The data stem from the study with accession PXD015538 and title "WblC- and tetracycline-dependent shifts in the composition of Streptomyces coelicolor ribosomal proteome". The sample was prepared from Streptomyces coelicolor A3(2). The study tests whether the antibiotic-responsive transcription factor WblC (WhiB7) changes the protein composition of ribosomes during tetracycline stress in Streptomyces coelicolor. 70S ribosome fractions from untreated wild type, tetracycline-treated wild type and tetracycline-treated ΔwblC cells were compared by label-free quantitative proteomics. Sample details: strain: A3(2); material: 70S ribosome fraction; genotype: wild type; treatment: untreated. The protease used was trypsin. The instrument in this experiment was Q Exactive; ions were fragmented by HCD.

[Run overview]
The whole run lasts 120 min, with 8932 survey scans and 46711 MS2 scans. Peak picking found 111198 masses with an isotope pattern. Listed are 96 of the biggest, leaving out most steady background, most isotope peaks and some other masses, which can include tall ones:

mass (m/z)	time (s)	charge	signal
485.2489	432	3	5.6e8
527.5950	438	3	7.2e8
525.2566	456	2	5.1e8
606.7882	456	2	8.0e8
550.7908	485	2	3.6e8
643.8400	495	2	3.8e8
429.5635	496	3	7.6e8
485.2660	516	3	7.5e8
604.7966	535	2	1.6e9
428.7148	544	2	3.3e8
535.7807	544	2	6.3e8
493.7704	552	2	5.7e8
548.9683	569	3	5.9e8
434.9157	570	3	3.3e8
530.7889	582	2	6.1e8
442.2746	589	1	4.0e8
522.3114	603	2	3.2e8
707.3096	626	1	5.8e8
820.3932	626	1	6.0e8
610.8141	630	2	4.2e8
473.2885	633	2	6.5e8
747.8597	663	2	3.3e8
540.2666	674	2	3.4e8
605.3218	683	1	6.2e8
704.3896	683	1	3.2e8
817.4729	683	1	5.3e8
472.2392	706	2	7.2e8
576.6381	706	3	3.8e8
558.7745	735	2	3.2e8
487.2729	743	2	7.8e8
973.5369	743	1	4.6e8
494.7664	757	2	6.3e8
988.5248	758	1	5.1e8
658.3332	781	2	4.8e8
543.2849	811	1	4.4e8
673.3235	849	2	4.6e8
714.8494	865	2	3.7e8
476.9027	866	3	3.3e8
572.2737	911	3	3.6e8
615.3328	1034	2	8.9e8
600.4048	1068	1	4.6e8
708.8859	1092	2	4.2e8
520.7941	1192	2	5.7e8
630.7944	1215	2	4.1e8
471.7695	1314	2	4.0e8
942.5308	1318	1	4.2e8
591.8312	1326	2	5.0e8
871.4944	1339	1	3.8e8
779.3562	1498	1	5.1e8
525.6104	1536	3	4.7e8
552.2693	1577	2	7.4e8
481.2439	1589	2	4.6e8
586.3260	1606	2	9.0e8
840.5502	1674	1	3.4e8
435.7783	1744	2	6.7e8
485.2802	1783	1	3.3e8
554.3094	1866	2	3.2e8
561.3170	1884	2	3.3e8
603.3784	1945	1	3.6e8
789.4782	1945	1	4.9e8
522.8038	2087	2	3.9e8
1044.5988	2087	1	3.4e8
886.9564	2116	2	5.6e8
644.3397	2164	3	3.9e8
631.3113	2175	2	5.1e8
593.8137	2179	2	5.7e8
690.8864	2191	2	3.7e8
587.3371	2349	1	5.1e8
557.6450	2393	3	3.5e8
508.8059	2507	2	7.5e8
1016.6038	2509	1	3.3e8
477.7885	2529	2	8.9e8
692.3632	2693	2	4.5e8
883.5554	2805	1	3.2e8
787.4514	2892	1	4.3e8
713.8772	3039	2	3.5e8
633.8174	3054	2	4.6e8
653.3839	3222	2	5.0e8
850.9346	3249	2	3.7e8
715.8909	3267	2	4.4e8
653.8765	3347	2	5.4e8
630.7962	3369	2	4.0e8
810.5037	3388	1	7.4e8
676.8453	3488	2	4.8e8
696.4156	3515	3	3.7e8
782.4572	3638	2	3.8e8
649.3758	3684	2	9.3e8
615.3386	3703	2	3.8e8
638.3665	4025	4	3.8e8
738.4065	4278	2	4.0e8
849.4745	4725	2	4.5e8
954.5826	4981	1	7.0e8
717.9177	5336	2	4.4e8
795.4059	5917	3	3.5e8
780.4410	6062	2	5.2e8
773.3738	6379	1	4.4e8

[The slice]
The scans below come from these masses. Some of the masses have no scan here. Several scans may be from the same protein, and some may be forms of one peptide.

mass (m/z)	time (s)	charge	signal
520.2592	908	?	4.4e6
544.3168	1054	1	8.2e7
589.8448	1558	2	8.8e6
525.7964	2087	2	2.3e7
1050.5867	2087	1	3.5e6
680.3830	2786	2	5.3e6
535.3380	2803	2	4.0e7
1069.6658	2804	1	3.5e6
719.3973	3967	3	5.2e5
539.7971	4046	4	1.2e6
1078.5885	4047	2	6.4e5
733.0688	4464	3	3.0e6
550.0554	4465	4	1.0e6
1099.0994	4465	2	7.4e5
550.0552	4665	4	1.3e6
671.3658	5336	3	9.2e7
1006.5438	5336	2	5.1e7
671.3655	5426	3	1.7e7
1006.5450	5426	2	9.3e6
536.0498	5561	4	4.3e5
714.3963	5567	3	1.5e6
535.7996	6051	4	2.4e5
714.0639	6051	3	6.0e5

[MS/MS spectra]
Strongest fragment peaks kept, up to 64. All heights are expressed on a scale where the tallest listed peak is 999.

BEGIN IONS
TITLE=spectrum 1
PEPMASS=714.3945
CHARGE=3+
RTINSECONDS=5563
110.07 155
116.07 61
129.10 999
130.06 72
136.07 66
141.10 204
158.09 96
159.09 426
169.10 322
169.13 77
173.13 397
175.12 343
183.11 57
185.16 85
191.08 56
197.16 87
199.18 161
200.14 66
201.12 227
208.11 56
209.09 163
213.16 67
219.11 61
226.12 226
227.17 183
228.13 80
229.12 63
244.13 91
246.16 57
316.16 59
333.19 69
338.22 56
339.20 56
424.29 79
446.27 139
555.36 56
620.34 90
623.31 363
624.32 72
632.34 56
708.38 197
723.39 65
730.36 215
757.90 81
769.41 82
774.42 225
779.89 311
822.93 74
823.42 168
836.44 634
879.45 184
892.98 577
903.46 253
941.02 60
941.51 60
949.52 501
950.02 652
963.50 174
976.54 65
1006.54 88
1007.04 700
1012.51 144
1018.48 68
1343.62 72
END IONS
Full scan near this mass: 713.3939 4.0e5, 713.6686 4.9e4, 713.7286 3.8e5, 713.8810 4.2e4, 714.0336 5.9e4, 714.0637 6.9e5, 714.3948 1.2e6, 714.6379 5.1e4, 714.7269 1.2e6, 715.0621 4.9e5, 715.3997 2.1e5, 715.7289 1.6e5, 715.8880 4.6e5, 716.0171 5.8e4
Ions assigned:
158.09: y1-NH3
159.09: imm(W)
173.13: internal-LS-CO
175.12: y1
183.11: internal-LS-H2O
185.16: internal-LV-CO
199.18: internal-LL-CO
201.12: internal-LS
213.16: internal-LV
226.12: b2-H2O
227.17: internal-LL
229.12: internal-N[+0.9840]L
244.13: b2
246.16: y2
316.16: y3-NH3
333.19: y3
339.20: b3-H2O
446.27: y4
623.31: y11(2+)
632.34: y5
708.38: prec-H2O(3+)
730.36: y13(2+)
774.42: y7
779.89: y14(2+)
836.44: y15(2+)
892.98: y16(2+)
903.46: y8
949.52: y17(2+)
950.02: y17(2+) 13C
1007.04: y18(2+)
1018.48: y9
1343.62: y12-NH3
Peptide: KN[+0.9840]LLLVVDRADEAAWLSAR
ID confidence: 0.60
Other contenders: KNLLLVVDRADEAAWLSAR selected as M+1 0.35
A deamidated peptide is hard to tell from a heavier isotope of the unmodified one.
Protein: Large ribosomal subunit protein uL4 (rplD, Q9L0D9)

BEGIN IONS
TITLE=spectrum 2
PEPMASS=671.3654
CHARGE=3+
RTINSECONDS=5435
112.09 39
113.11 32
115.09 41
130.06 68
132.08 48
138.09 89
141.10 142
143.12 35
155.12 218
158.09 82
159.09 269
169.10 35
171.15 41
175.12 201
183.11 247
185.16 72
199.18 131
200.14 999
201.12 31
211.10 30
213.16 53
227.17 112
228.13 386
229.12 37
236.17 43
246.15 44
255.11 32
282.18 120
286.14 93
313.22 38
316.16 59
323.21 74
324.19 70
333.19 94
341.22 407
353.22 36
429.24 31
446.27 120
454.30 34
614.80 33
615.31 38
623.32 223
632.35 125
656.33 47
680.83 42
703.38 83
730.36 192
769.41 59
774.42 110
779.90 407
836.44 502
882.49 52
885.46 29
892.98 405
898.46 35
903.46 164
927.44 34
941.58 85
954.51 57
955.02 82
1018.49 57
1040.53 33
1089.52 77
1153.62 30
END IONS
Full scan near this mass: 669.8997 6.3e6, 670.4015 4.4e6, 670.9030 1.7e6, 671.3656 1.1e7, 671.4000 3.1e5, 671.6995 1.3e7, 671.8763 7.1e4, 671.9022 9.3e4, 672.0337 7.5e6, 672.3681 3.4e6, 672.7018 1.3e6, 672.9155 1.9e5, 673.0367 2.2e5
Ions assigned:
112.09: imm(R-NH3)
158.09: y1-NH3
159.09: imm(W)
175.12: y1
183.11: internal-LS-H2O
185.16: internal-LV-CO
199.18: internal-LL-CO
200.14: a2
201.12: internal-LS
211.10: b2-NH3
213.16: internal-LV
227.17: internal-LL
228.13: b2
246.15: y2
313.22: a3
316.16: y3-NH3
323.21: b3-H2O
324.19: b3-NH3
333.19: y3
341.22: b3
429.24: y4-NH3
446.27: y4
454.30: b4
614.80: y11-NH3(2+)
623.32: y11(2+)
632.35: y5
680.83: y12(2+)
703.38: y6
730.36: y13(2+)
774.42: y7
779.90: y14(2+)
836.44: y15(2+)
885.46: y8-H2O
892.98: y16(2+)
903.46: y8
1018.49: y9
1089.52: y10
Peptide: NLLLVVDRADEAAWLSAR
ID confidence: 0.99
Protein: Large ribosomal subunit protein uL4 (rplD, Q9L0D9)

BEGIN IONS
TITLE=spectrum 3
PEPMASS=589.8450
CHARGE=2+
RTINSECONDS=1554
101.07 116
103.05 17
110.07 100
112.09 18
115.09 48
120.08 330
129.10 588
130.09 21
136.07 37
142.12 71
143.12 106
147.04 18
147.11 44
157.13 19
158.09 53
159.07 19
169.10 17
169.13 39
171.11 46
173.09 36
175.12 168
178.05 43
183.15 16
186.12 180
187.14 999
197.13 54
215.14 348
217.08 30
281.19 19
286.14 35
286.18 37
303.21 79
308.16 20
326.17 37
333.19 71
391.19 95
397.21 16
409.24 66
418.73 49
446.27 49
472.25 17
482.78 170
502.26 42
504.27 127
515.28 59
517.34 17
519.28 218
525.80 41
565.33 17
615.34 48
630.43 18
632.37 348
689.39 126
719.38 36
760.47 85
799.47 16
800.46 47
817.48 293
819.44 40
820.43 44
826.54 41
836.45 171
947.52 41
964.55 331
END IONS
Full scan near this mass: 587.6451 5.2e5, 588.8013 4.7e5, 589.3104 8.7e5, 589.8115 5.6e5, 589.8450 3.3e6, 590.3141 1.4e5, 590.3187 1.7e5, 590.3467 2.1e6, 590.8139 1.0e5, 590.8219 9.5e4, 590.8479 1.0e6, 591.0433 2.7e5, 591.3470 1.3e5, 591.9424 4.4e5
Ions assigned:
112.09: imm(R-NH3)
120.08: imm(F)
129.10: y1-H2O
130.09: y1-NH3
147.11: y1
186.12: internal-GK
187.14: a2
197.13: b2-H2O
215.14: b2
217.08: internal-SE
286.18: y2-NH3
303.21: y2
409.24: y7(2+)
446.27: internal-LFGK
482.78: y8(2+)
502.26: y4-NH3
519.28: y4
615.34: y5-NH3
632.37: y5
760.47: y6
799.47: y7-H2O
800.46: y7-NH3
817.48: y7
947.52: y8-NH3
964.55: y8
Peptide: TLFGKISERK
ID confidence: 0.99
Protein: Large ribosomal subunit protein uL4 (rplD, Q9L0D9)

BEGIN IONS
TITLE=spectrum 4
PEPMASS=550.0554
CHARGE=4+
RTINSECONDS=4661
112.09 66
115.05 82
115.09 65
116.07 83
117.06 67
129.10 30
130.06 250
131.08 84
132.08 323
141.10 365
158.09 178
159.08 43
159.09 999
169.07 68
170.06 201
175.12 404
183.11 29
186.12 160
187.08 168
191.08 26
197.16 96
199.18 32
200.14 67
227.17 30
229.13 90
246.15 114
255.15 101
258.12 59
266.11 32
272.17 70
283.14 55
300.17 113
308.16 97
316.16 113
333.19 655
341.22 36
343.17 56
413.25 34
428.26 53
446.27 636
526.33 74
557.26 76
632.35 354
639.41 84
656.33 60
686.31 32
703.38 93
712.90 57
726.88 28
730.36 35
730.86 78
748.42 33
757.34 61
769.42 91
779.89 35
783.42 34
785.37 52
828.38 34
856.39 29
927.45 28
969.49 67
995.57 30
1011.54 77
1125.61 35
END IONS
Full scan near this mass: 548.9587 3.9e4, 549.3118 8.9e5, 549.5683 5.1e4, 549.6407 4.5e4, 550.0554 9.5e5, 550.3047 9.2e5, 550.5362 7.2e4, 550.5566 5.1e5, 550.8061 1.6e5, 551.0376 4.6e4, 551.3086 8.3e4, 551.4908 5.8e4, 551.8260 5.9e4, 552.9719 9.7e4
Against scan 2, this peptide measures about 185.12 Da heavier. Shared peaks include scan 2's y1, y2, y3, y4, y5, y6, y13(2+) and y14(2+). Shifted by that mass: that scan's b2 to 413.25 (b3 here), b3 to 526.33 (b4 here), b4 to 639.41 (b5 here).
Ions assigned:
112.09: imm(R-NH3)
131.08: internal-SA-CO
158.09: y1-NH3
159.08: internal-SA
159.09: imm(W)
175.12: y1
186.12: b1
199.18: internal-LL-CO
227.17: internal-LL
229.13: y2-NH3
246.15: y2
258.12: internal-AW
272.17: a2
283.14: b2-NH3
300.17: b2
308.16: y5-NH3(2+)
316.16: y3-NH3
333.19: y3
341.22: internal-NLL
343.17: internal-DRA
413.25: b3
428.26: y4-H2O
446.27: y4
526.33: b4
632.35: y5
639.41: b5
703.38: y6
730.36: y13(2+)
779.89: y14(2+)
783.42: b14(2+)
Peptide: [+57.0215]-KNLLLVVDRADEAAWLSAR
ID confidence: 0.80
Other contenders: K[+57.0215]NLLLVVDRADEAAWLSAR 0.05
Too few site-determining ions to place the modification firmly.
Protein: Large ribosomal subunit protein uL4 (rplD, Q9L0D9)

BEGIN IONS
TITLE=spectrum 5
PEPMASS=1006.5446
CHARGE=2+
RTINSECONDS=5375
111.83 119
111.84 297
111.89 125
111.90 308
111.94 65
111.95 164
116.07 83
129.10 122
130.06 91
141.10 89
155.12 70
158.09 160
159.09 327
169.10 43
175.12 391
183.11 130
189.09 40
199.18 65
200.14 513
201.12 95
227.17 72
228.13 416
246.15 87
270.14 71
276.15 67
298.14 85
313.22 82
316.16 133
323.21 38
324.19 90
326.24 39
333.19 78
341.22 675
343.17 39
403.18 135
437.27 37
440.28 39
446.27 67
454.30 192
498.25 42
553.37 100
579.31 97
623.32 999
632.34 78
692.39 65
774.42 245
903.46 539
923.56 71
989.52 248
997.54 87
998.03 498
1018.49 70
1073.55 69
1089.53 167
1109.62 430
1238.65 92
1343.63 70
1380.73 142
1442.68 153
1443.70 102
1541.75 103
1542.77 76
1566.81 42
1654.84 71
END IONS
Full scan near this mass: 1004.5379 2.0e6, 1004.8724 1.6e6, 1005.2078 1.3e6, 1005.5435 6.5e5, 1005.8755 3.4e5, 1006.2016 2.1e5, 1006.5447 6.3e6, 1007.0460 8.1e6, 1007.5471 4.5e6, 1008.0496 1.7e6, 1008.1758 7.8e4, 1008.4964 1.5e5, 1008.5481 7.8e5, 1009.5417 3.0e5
The same neutral mass as scan 2, in a different charge state. The peaks in common include that scan's y3, y4, y5, y7, y8, y9, y10 and y11(2+).
Ions assigned:
158.09: y1-NH3
159.09: imm(W)
175.12: y1
183.11: internal-LS-H2O
199.18: internal-LL-CO
200.14: a2
201.12: internal-LS
227.17: internal-LL
228.13: b2
246.15: y2
313.22: a3
316.16: y3-NH3
323.21: b3-H2O
324.19: b3-NH3
326.24: internal-LLV
333.19: y3
341.22: b3
343.17: internal-DRA
437.27: b4-NH3
446.27: y4
454.30: b4
553.37: b5
623.32: y11(2+)
632.34: y5
774.42: y7
903.46: y8
923.56: b8
997.54: prec-H2O(2+)
998.03: prec-NH3(2+)
1018.49: y9
1089.53: y10
1109.62: b10
1238.65: b11
1343.63: y12-NH3
1380.73: b13
1442.68: y13-NH3
1541.75: y14-NH3
1566.81: b14
1654.84: y15-NH3
Peptide: NLLLVVDRADEAAWLSAR
ID confidence: 0.99
Protein: Large ribosomal subunit protein uL4 (rplD, Q9L0D9)

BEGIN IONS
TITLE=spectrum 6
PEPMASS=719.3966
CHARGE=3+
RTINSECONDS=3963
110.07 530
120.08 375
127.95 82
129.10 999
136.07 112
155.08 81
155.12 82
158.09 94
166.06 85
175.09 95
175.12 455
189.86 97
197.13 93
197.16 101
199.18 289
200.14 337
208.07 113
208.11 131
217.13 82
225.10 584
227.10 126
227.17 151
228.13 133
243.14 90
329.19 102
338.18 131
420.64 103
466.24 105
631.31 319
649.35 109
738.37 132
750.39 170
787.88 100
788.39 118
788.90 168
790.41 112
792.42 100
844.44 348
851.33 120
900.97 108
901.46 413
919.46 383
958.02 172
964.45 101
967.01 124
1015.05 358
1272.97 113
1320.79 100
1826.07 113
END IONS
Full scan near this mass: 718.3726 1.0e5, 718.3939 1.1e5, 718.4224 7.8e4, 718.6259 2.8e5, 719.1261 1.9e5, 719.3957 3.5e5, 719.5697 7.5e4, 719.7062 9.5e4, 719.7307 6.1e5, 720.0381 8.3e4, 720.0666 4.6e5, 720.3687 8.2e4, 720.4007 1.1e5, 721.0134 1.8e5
Ions assigned:
158.09: y1-NH3
175.12: y1
243.14: b2
631.31: y11(2+)
738.37: y13(2+)
787.88: y14(2+)
790.41: y7
844.44: y15(2+)
900.97: y16(2+)
901.46: y8-H2O
919.46: y8
Peptide: KNLLLVVDRADEAAW[+15.9949]LSAR
ID confidence: 0.35
Protein: Large ribosomal subunit protein uL4 (rplD, Q9L0D9), if the peptide is right

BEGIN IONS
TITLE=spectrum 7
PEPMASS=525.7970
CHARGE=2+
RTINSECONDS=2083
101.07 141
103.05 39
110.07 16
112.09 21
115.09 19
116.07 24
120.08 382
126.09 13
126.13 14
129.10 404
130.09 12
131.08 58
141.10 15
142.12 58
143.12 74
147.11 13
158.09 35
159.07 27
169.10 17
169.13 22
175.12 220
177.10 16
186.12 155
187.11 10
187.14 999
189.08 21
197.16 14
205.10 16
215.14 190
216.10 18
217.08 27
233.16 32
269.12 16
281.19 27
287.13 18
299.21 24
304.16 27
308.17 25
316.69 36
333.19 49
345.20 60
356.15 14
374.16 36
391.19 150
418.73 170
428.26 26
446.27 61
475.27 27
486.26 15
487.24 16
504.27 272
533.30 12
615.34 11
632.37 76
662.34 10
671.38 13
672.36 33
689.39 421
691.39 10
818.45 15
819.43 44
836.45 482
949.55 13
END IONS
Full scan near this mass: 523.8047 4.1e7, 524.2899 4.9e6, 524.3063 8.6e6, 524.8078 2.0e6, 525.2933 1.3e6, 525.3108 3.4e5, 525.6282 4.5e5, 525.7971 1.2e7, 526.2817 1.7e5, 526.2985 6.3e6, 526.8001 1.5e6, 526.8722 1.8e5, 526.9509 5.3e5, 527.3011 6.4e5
Relative to scan 3, this peptide measures about 128.10 Da lighter. Recurring here: that scan's b2. Moved by the same mass: scan 3's y2 to 175.12 (y1 here), y4 to 391.19 (y3 here), y5 to 504.27 (y4 here), y6 to 632.37 (y5 here), y7 to 689.39 (y6 here).
Ions assigned:
112.09: imm(R-NH3)
120.08: imm(F)
158.09: y1-NH3
175.12: y1
177.10: internal-FG-CO
186.12: internal-GK
187.14: a2
189.08: internal-SE-CO
205.10: internal-FG
215.14: b2
217.08: internal-SE
287.13: y2-NH3
299.21: internal-GKI
304.16: y2
308.17: y5-NH3(2+)
316.69: y5(2+)
333.19: internal-FGK
345.20: y6(2+)
374.16: y3-NH3
391.19: y3
418.73: y7(2+)
446.27: internal-LFGK
475.27: y8(2+)
486.26: y4-H2O
487.24: y4-NH3
504.27: y4
615.34: y5-NH3
632.37: y5
671.38: y6-H2O
672.36: y6-NH3
689.39: y6
818.45: y7-H2O
819.43: y7-NH3
836.45: y7
Peptide: TLFGKISER
ID confidence: 0.99
Protein: Large ribosomal subunit protein uL4 (rplD, Q9L0D9)

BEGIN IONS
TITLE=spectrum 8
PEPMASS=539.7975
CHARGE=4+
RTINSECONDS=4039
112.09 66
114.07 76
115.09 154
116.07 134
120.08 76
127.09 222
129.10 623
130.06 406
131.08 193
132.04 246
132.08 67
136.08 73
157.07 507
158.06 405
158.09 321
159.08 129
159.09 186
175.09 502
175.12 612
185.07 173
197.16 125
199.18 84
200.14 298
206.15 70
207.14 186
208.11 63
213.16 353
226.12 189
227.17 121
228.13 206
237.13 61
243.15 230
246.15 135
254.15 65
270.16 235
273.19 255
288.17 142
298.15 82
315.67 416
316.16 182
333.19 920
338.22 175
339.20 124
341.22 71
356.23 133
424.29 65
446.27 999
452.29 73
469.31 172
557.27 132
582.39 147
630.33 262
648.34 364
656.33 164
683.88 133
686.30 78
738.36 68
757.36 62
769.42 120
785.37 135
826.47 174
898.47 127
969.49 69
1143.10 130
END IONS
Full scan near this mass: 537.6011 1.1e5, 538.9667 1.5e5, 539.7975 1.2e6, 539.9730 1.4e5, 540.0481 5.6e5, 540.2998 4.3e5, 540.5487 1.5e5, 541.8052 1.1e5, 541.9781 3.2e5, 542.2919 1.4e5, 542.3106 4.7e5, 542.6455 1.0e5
Relative to scan 5, this peptide measures about 144.09 Da heavier. Shared peaks include that scan's y1, y2, y3 and y4.
Ions assigned:
112.09: imm(R-NH3)
131.08: internal-SA-CO
158.09: y1-NH3
159.08: internal-SA
159.09: imm(W)
175.12: y1
199.18: internal-LL-CO
200.14: internal-NL-CO
213.16: internal-LV
226.12: b2-NH3
227.17: internal-LL
228.13: internal-NL
243.15: b2
246.15: y2
288.17: internal-W[+15.9949]L-CO
315.67: y5-H2O(2+)
316.16: internal-W[+15.9949]L
333.19: y3
338.22: b3-H2O
339.20: b3-NH3
341.22: internal-NLL
356.23: b3
446.27: y4
452.29: b4-NH3
469.31: b4
582.39: b5
630.33: y5-H2O
648.34: y5
683.88: b12(2+)
738.36: y13(2+)
Peptide: KNLLLVVDRADEAAW[+15.9949]LSAR
ID confidence: 0.90
Protein: Large ribosomal subunit protein uL4 (rplD, Q9L0D9)

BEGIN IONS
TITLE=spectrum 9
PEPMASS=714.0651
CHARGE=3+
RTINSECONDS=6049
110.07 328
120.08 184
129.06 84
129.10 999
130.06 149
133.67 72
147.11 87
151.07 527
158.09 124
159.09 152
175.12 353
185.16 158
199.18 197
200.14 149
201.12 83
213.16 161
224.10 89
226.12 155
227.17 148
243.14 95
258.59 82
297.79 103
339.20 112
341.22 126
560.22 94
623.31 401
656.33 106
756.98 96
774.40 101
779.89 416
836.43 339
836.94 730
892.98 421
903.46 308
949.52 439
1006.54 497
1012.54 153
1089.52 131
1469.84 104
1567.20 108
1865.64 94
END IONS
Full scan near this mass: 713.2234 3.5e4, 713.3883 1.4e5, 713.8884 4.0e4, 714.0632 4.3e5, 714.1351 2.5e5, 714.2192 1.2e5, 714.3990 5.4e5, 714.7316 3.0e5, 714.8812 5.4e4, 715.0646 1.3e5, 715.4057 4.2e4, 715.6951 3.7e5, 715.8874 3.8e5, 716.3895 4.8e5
Compared with scan 5, the neutral mass is about 128.10 Da heavier. Recurring here: scan 5's y1, y8, y10 and y11(2+).
Ions assigned:
158.09: y1-NH3
159.09: imm(W)
175.12: y1
185.16: internal-LV-CO
199.18: internal-LL-CO
201.12: internal-LS
213.16: internal-LV
226.12: b2-NH3
227.17: internal-LL
243.14: b2
339.20: b3-NH3
341.22: internal-NLL
623.31: y11(2+)
779.89: y14(2+)
836.43: y15(2+)
892.98: y16(2+)
903.46: y8
949.52: y17(2+)
1006.54: y18(2+)
1089.52: y10
Peptide: KNLLLVVDRADEAAWLSAR
ID confidence: 0.99
Protein: Large ribosomal subunit protein uL4 (rplD, Q9L0D9)

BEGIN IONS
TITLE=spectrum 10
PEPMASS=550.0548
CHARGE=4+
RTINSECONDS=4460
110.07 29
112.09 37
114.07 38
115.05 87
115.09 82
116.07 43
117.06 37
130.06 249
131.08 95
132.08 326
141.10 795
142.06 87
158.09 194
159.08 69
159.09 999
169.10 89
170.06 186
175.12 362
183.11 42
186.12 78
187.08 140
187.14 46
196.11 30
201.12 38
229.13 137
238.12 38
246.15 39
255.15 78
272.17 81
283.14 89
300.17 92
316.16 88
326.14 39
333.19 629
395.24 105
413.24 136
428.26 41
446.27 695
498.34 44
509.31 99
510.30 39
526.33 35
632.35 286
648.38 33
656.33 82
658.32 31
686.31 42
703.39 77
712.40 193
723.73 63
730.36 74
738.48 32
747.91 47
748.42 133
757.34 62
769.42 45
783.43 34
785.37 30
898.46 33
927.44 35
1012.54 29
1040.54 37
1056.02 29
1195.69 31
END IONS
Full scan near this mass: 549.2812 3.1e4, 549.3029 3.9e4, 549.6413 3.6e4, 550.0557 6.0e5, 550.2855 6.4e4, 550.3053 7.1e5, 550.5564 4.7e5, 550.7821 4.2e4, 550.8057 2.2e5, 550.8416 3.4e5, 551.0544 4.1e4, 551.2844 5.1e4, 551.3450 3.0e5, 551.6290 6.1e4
Relative to scan 8, the neutral mass is about 41.03 Da heavier. Recurring here: that scan's y1, y2, y3 and y4.
Ions assigned:
112.09: imm(R-NH3)
131.08: internal-SA-CO
158.09: y1-NH3
159.08: internal-SA
159.09: imm(W)
175.12: y1
183.11: internal-LS-H2O
186.12: b1
201.12: internal-LS
229.13: y2-NH3
246.15: y2
272.17: a2
283.14: b2-NH3
300.17: b2
316.16: y3-NH3
333.19: y3
395.24: b3-H2O
413.24: b3
428.26: y4-H2O
446.27: y4
498.34: a4
509.31: b4-NH3
526.33: b4
632.35: y5
703.39: y6
712.40: b12(2+)
730.36: y13(2+)
738.48: b6
747.91: b13(2+)
783.43: b14(2+)
Peptide: [+57.0215]-KNLLLVVDRADEAAWLSAR
ID confidence: 0.85
Protein: Large ribosomal subunit protein uL4 (rplD, Q9L0D9)

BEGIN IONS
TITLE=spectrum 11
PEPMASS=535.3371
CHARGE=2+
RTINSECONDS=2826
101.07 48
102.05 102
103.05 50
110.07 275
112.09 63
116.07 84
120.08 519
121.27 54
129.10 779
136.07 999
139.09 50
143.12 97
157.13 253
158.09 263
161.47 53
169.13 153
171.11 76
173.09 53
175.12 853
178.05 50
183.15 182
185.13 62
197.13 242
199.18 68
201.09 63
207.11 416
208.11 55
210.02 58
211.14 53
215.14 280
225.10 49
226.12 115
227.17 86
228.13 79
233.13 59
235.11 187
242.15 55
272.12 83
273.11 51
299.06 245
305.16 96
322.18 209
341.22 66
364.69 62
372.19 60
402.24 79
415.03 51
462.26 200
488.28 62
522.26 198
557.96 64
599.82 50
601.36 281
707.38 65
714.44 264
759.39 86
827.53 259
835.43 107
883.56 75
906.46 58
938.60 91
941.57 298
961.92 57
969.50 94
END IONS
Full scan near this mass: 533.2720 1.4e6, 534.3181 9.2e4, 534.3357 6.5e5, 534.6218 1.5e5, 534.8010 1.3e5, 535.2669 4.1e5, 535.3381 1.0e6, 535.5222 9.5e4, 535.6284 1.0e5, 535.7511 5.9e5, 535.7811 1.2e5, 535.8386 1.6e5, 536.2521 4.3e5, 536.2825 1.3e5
Ions assigned:
112.09: imm(R-NH3)
158.09: y1-NH3
175.12: y1
226.12: b2-NH3
273.11: y2-NH3
341.22: internal-NLL
372.19: y3-NH3
488.28: y4
601.36: y5
714.44: y6
827.53: y7
941.57: y8
Peptide: KNLLLVVDR
ID confidence: 0.99
Protein: Large ribosomal subunit protein uL4 (rplD, Q9L0D9)

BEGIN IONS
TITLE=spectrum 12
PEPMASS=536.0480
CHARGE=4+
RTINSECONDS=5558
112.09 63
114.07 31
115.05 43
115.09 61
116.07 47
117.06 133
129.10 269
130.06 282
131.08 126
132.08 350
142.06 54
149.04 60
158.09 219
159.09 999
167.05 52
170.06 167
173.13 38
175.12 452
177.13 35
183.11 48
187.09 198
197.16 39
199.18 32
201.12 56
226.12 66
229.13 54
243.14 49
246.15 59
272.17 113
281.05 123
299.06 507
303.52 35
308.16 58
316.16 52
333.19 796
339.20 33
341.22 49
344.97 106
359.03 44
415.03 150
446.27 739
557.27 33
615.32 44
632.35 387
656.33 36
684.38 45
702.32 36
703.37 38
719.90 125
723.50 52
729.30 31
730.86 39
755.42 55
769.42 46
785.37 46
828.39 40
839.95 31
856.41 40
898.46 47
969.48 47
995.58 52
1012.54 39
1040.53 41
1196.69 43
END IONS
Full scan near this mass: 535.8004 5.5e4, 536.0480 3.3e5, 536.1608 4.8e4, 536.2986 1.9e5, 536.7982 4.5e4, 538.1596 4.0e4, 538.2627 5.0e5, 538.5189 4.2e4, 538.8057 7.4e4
Ions assigned:
112.09: imm(R-NH3)
158.09: y1-NH3
159.09: imm(W)
173.13: internal-LS-CO
175.12: y1
183.11: internal-LS-H2O
201.12: internal-LS
226.12: b2-H2O
229.13: y2-NH3
246.15: y2
308.16: y5-NH3(2+)
316.16: y3-NH3
333.19: y3
339.20: b3-H2O
446.27: y4
615.32: y5-NH3
632.35: y5
719.90: b13(2+)
755.42: b14(2+)
839.95: b15-NH3(2+)
Peptide: KN[+0.9840]LLLVVDRADEAAWLSAR
ID confidence: 0.45
Other contenders: KNLLLVVDR[+0.9840]ADEAAWLSAR 0.20; KNLLLVVDRADEAAWLSAR selected as M+1 0.05
Protein: Large ribosomal subunit protein uL4 (rplD, Q9L0D9), if the peptide is right

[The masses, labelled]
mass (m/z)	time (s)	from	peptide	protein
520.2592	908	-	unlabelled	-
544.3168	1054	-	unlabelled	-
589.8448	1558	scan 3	TLFGKISERK	rplD
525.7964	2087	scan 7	TLFGKISER	rplD
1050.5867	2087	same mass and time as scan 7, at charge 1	TLFGKISER	rplD
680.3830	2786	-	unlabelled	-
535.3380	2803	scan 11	KNLLLVVDR	rplD
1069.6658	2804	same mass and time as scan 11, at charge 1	KNLLLVVDR	rplD
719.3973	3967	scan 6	KNLLLVVDRADEAAW[+15.9949]LSAR (only a guess)	rplD, if the peptide is right
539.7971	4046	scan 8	KNLLLVVDRADEAAW[+15.9949]LSAR	rplD
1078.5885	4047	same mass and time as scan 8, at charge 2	KNLLLVVDRADEAAW[+15.9949]LSAR	rplD
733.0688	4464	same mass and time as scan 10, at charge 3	[+57.0215]-KNLLLVVDRADEAAWLSAR	rplD
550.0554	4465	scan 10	[+57.0215]-KNLLLVVDRADEAAWLSAR	rplD
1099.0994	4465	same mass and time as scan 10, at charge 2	[+57.0215]-KNLLLVVDRADEAAWLSAR	rplD
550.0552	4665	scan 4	[+57.0215]-KNLLLVVDRADEAAWLSAR (site uncertain)	rplD
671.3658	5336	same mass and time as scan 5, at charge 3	NLLLVVDRADEAAWLSAR	rplD
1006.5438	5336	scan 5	NLLLVVDRADEAAWLSAR	rplD
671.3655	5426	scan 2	NLLLVVDRADEAAWLSAR	rplD
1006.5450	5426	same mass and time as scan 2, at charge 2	NLLLVVDRADEAAWLSAR	rplD
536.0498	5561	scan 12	KN[+0.9840]LLLVVDRADEAAWLSAR (only a guess)	rplD, if the peptide is right
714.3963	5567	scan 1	KN[+0.9840]LLLVVDRADEAAWLSAR (uncertain)	rplD
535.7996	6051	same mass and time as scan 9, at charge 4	KNLLLVVDRADEAAWLSAR	rplD
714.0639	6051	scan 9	KNLLLVVDRADEAAWLSAR	rplD

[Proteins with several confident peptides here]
- Scans 1, 2, 3, 4, 5, 7, 8, 9, 10 and 11: 5 peptides of Large ribosomal subunit protein uL4 (rplD, Q9L0D9). These scans cover residues 143-170 of its 219 residues. Scans 6 and 12 may belong here too.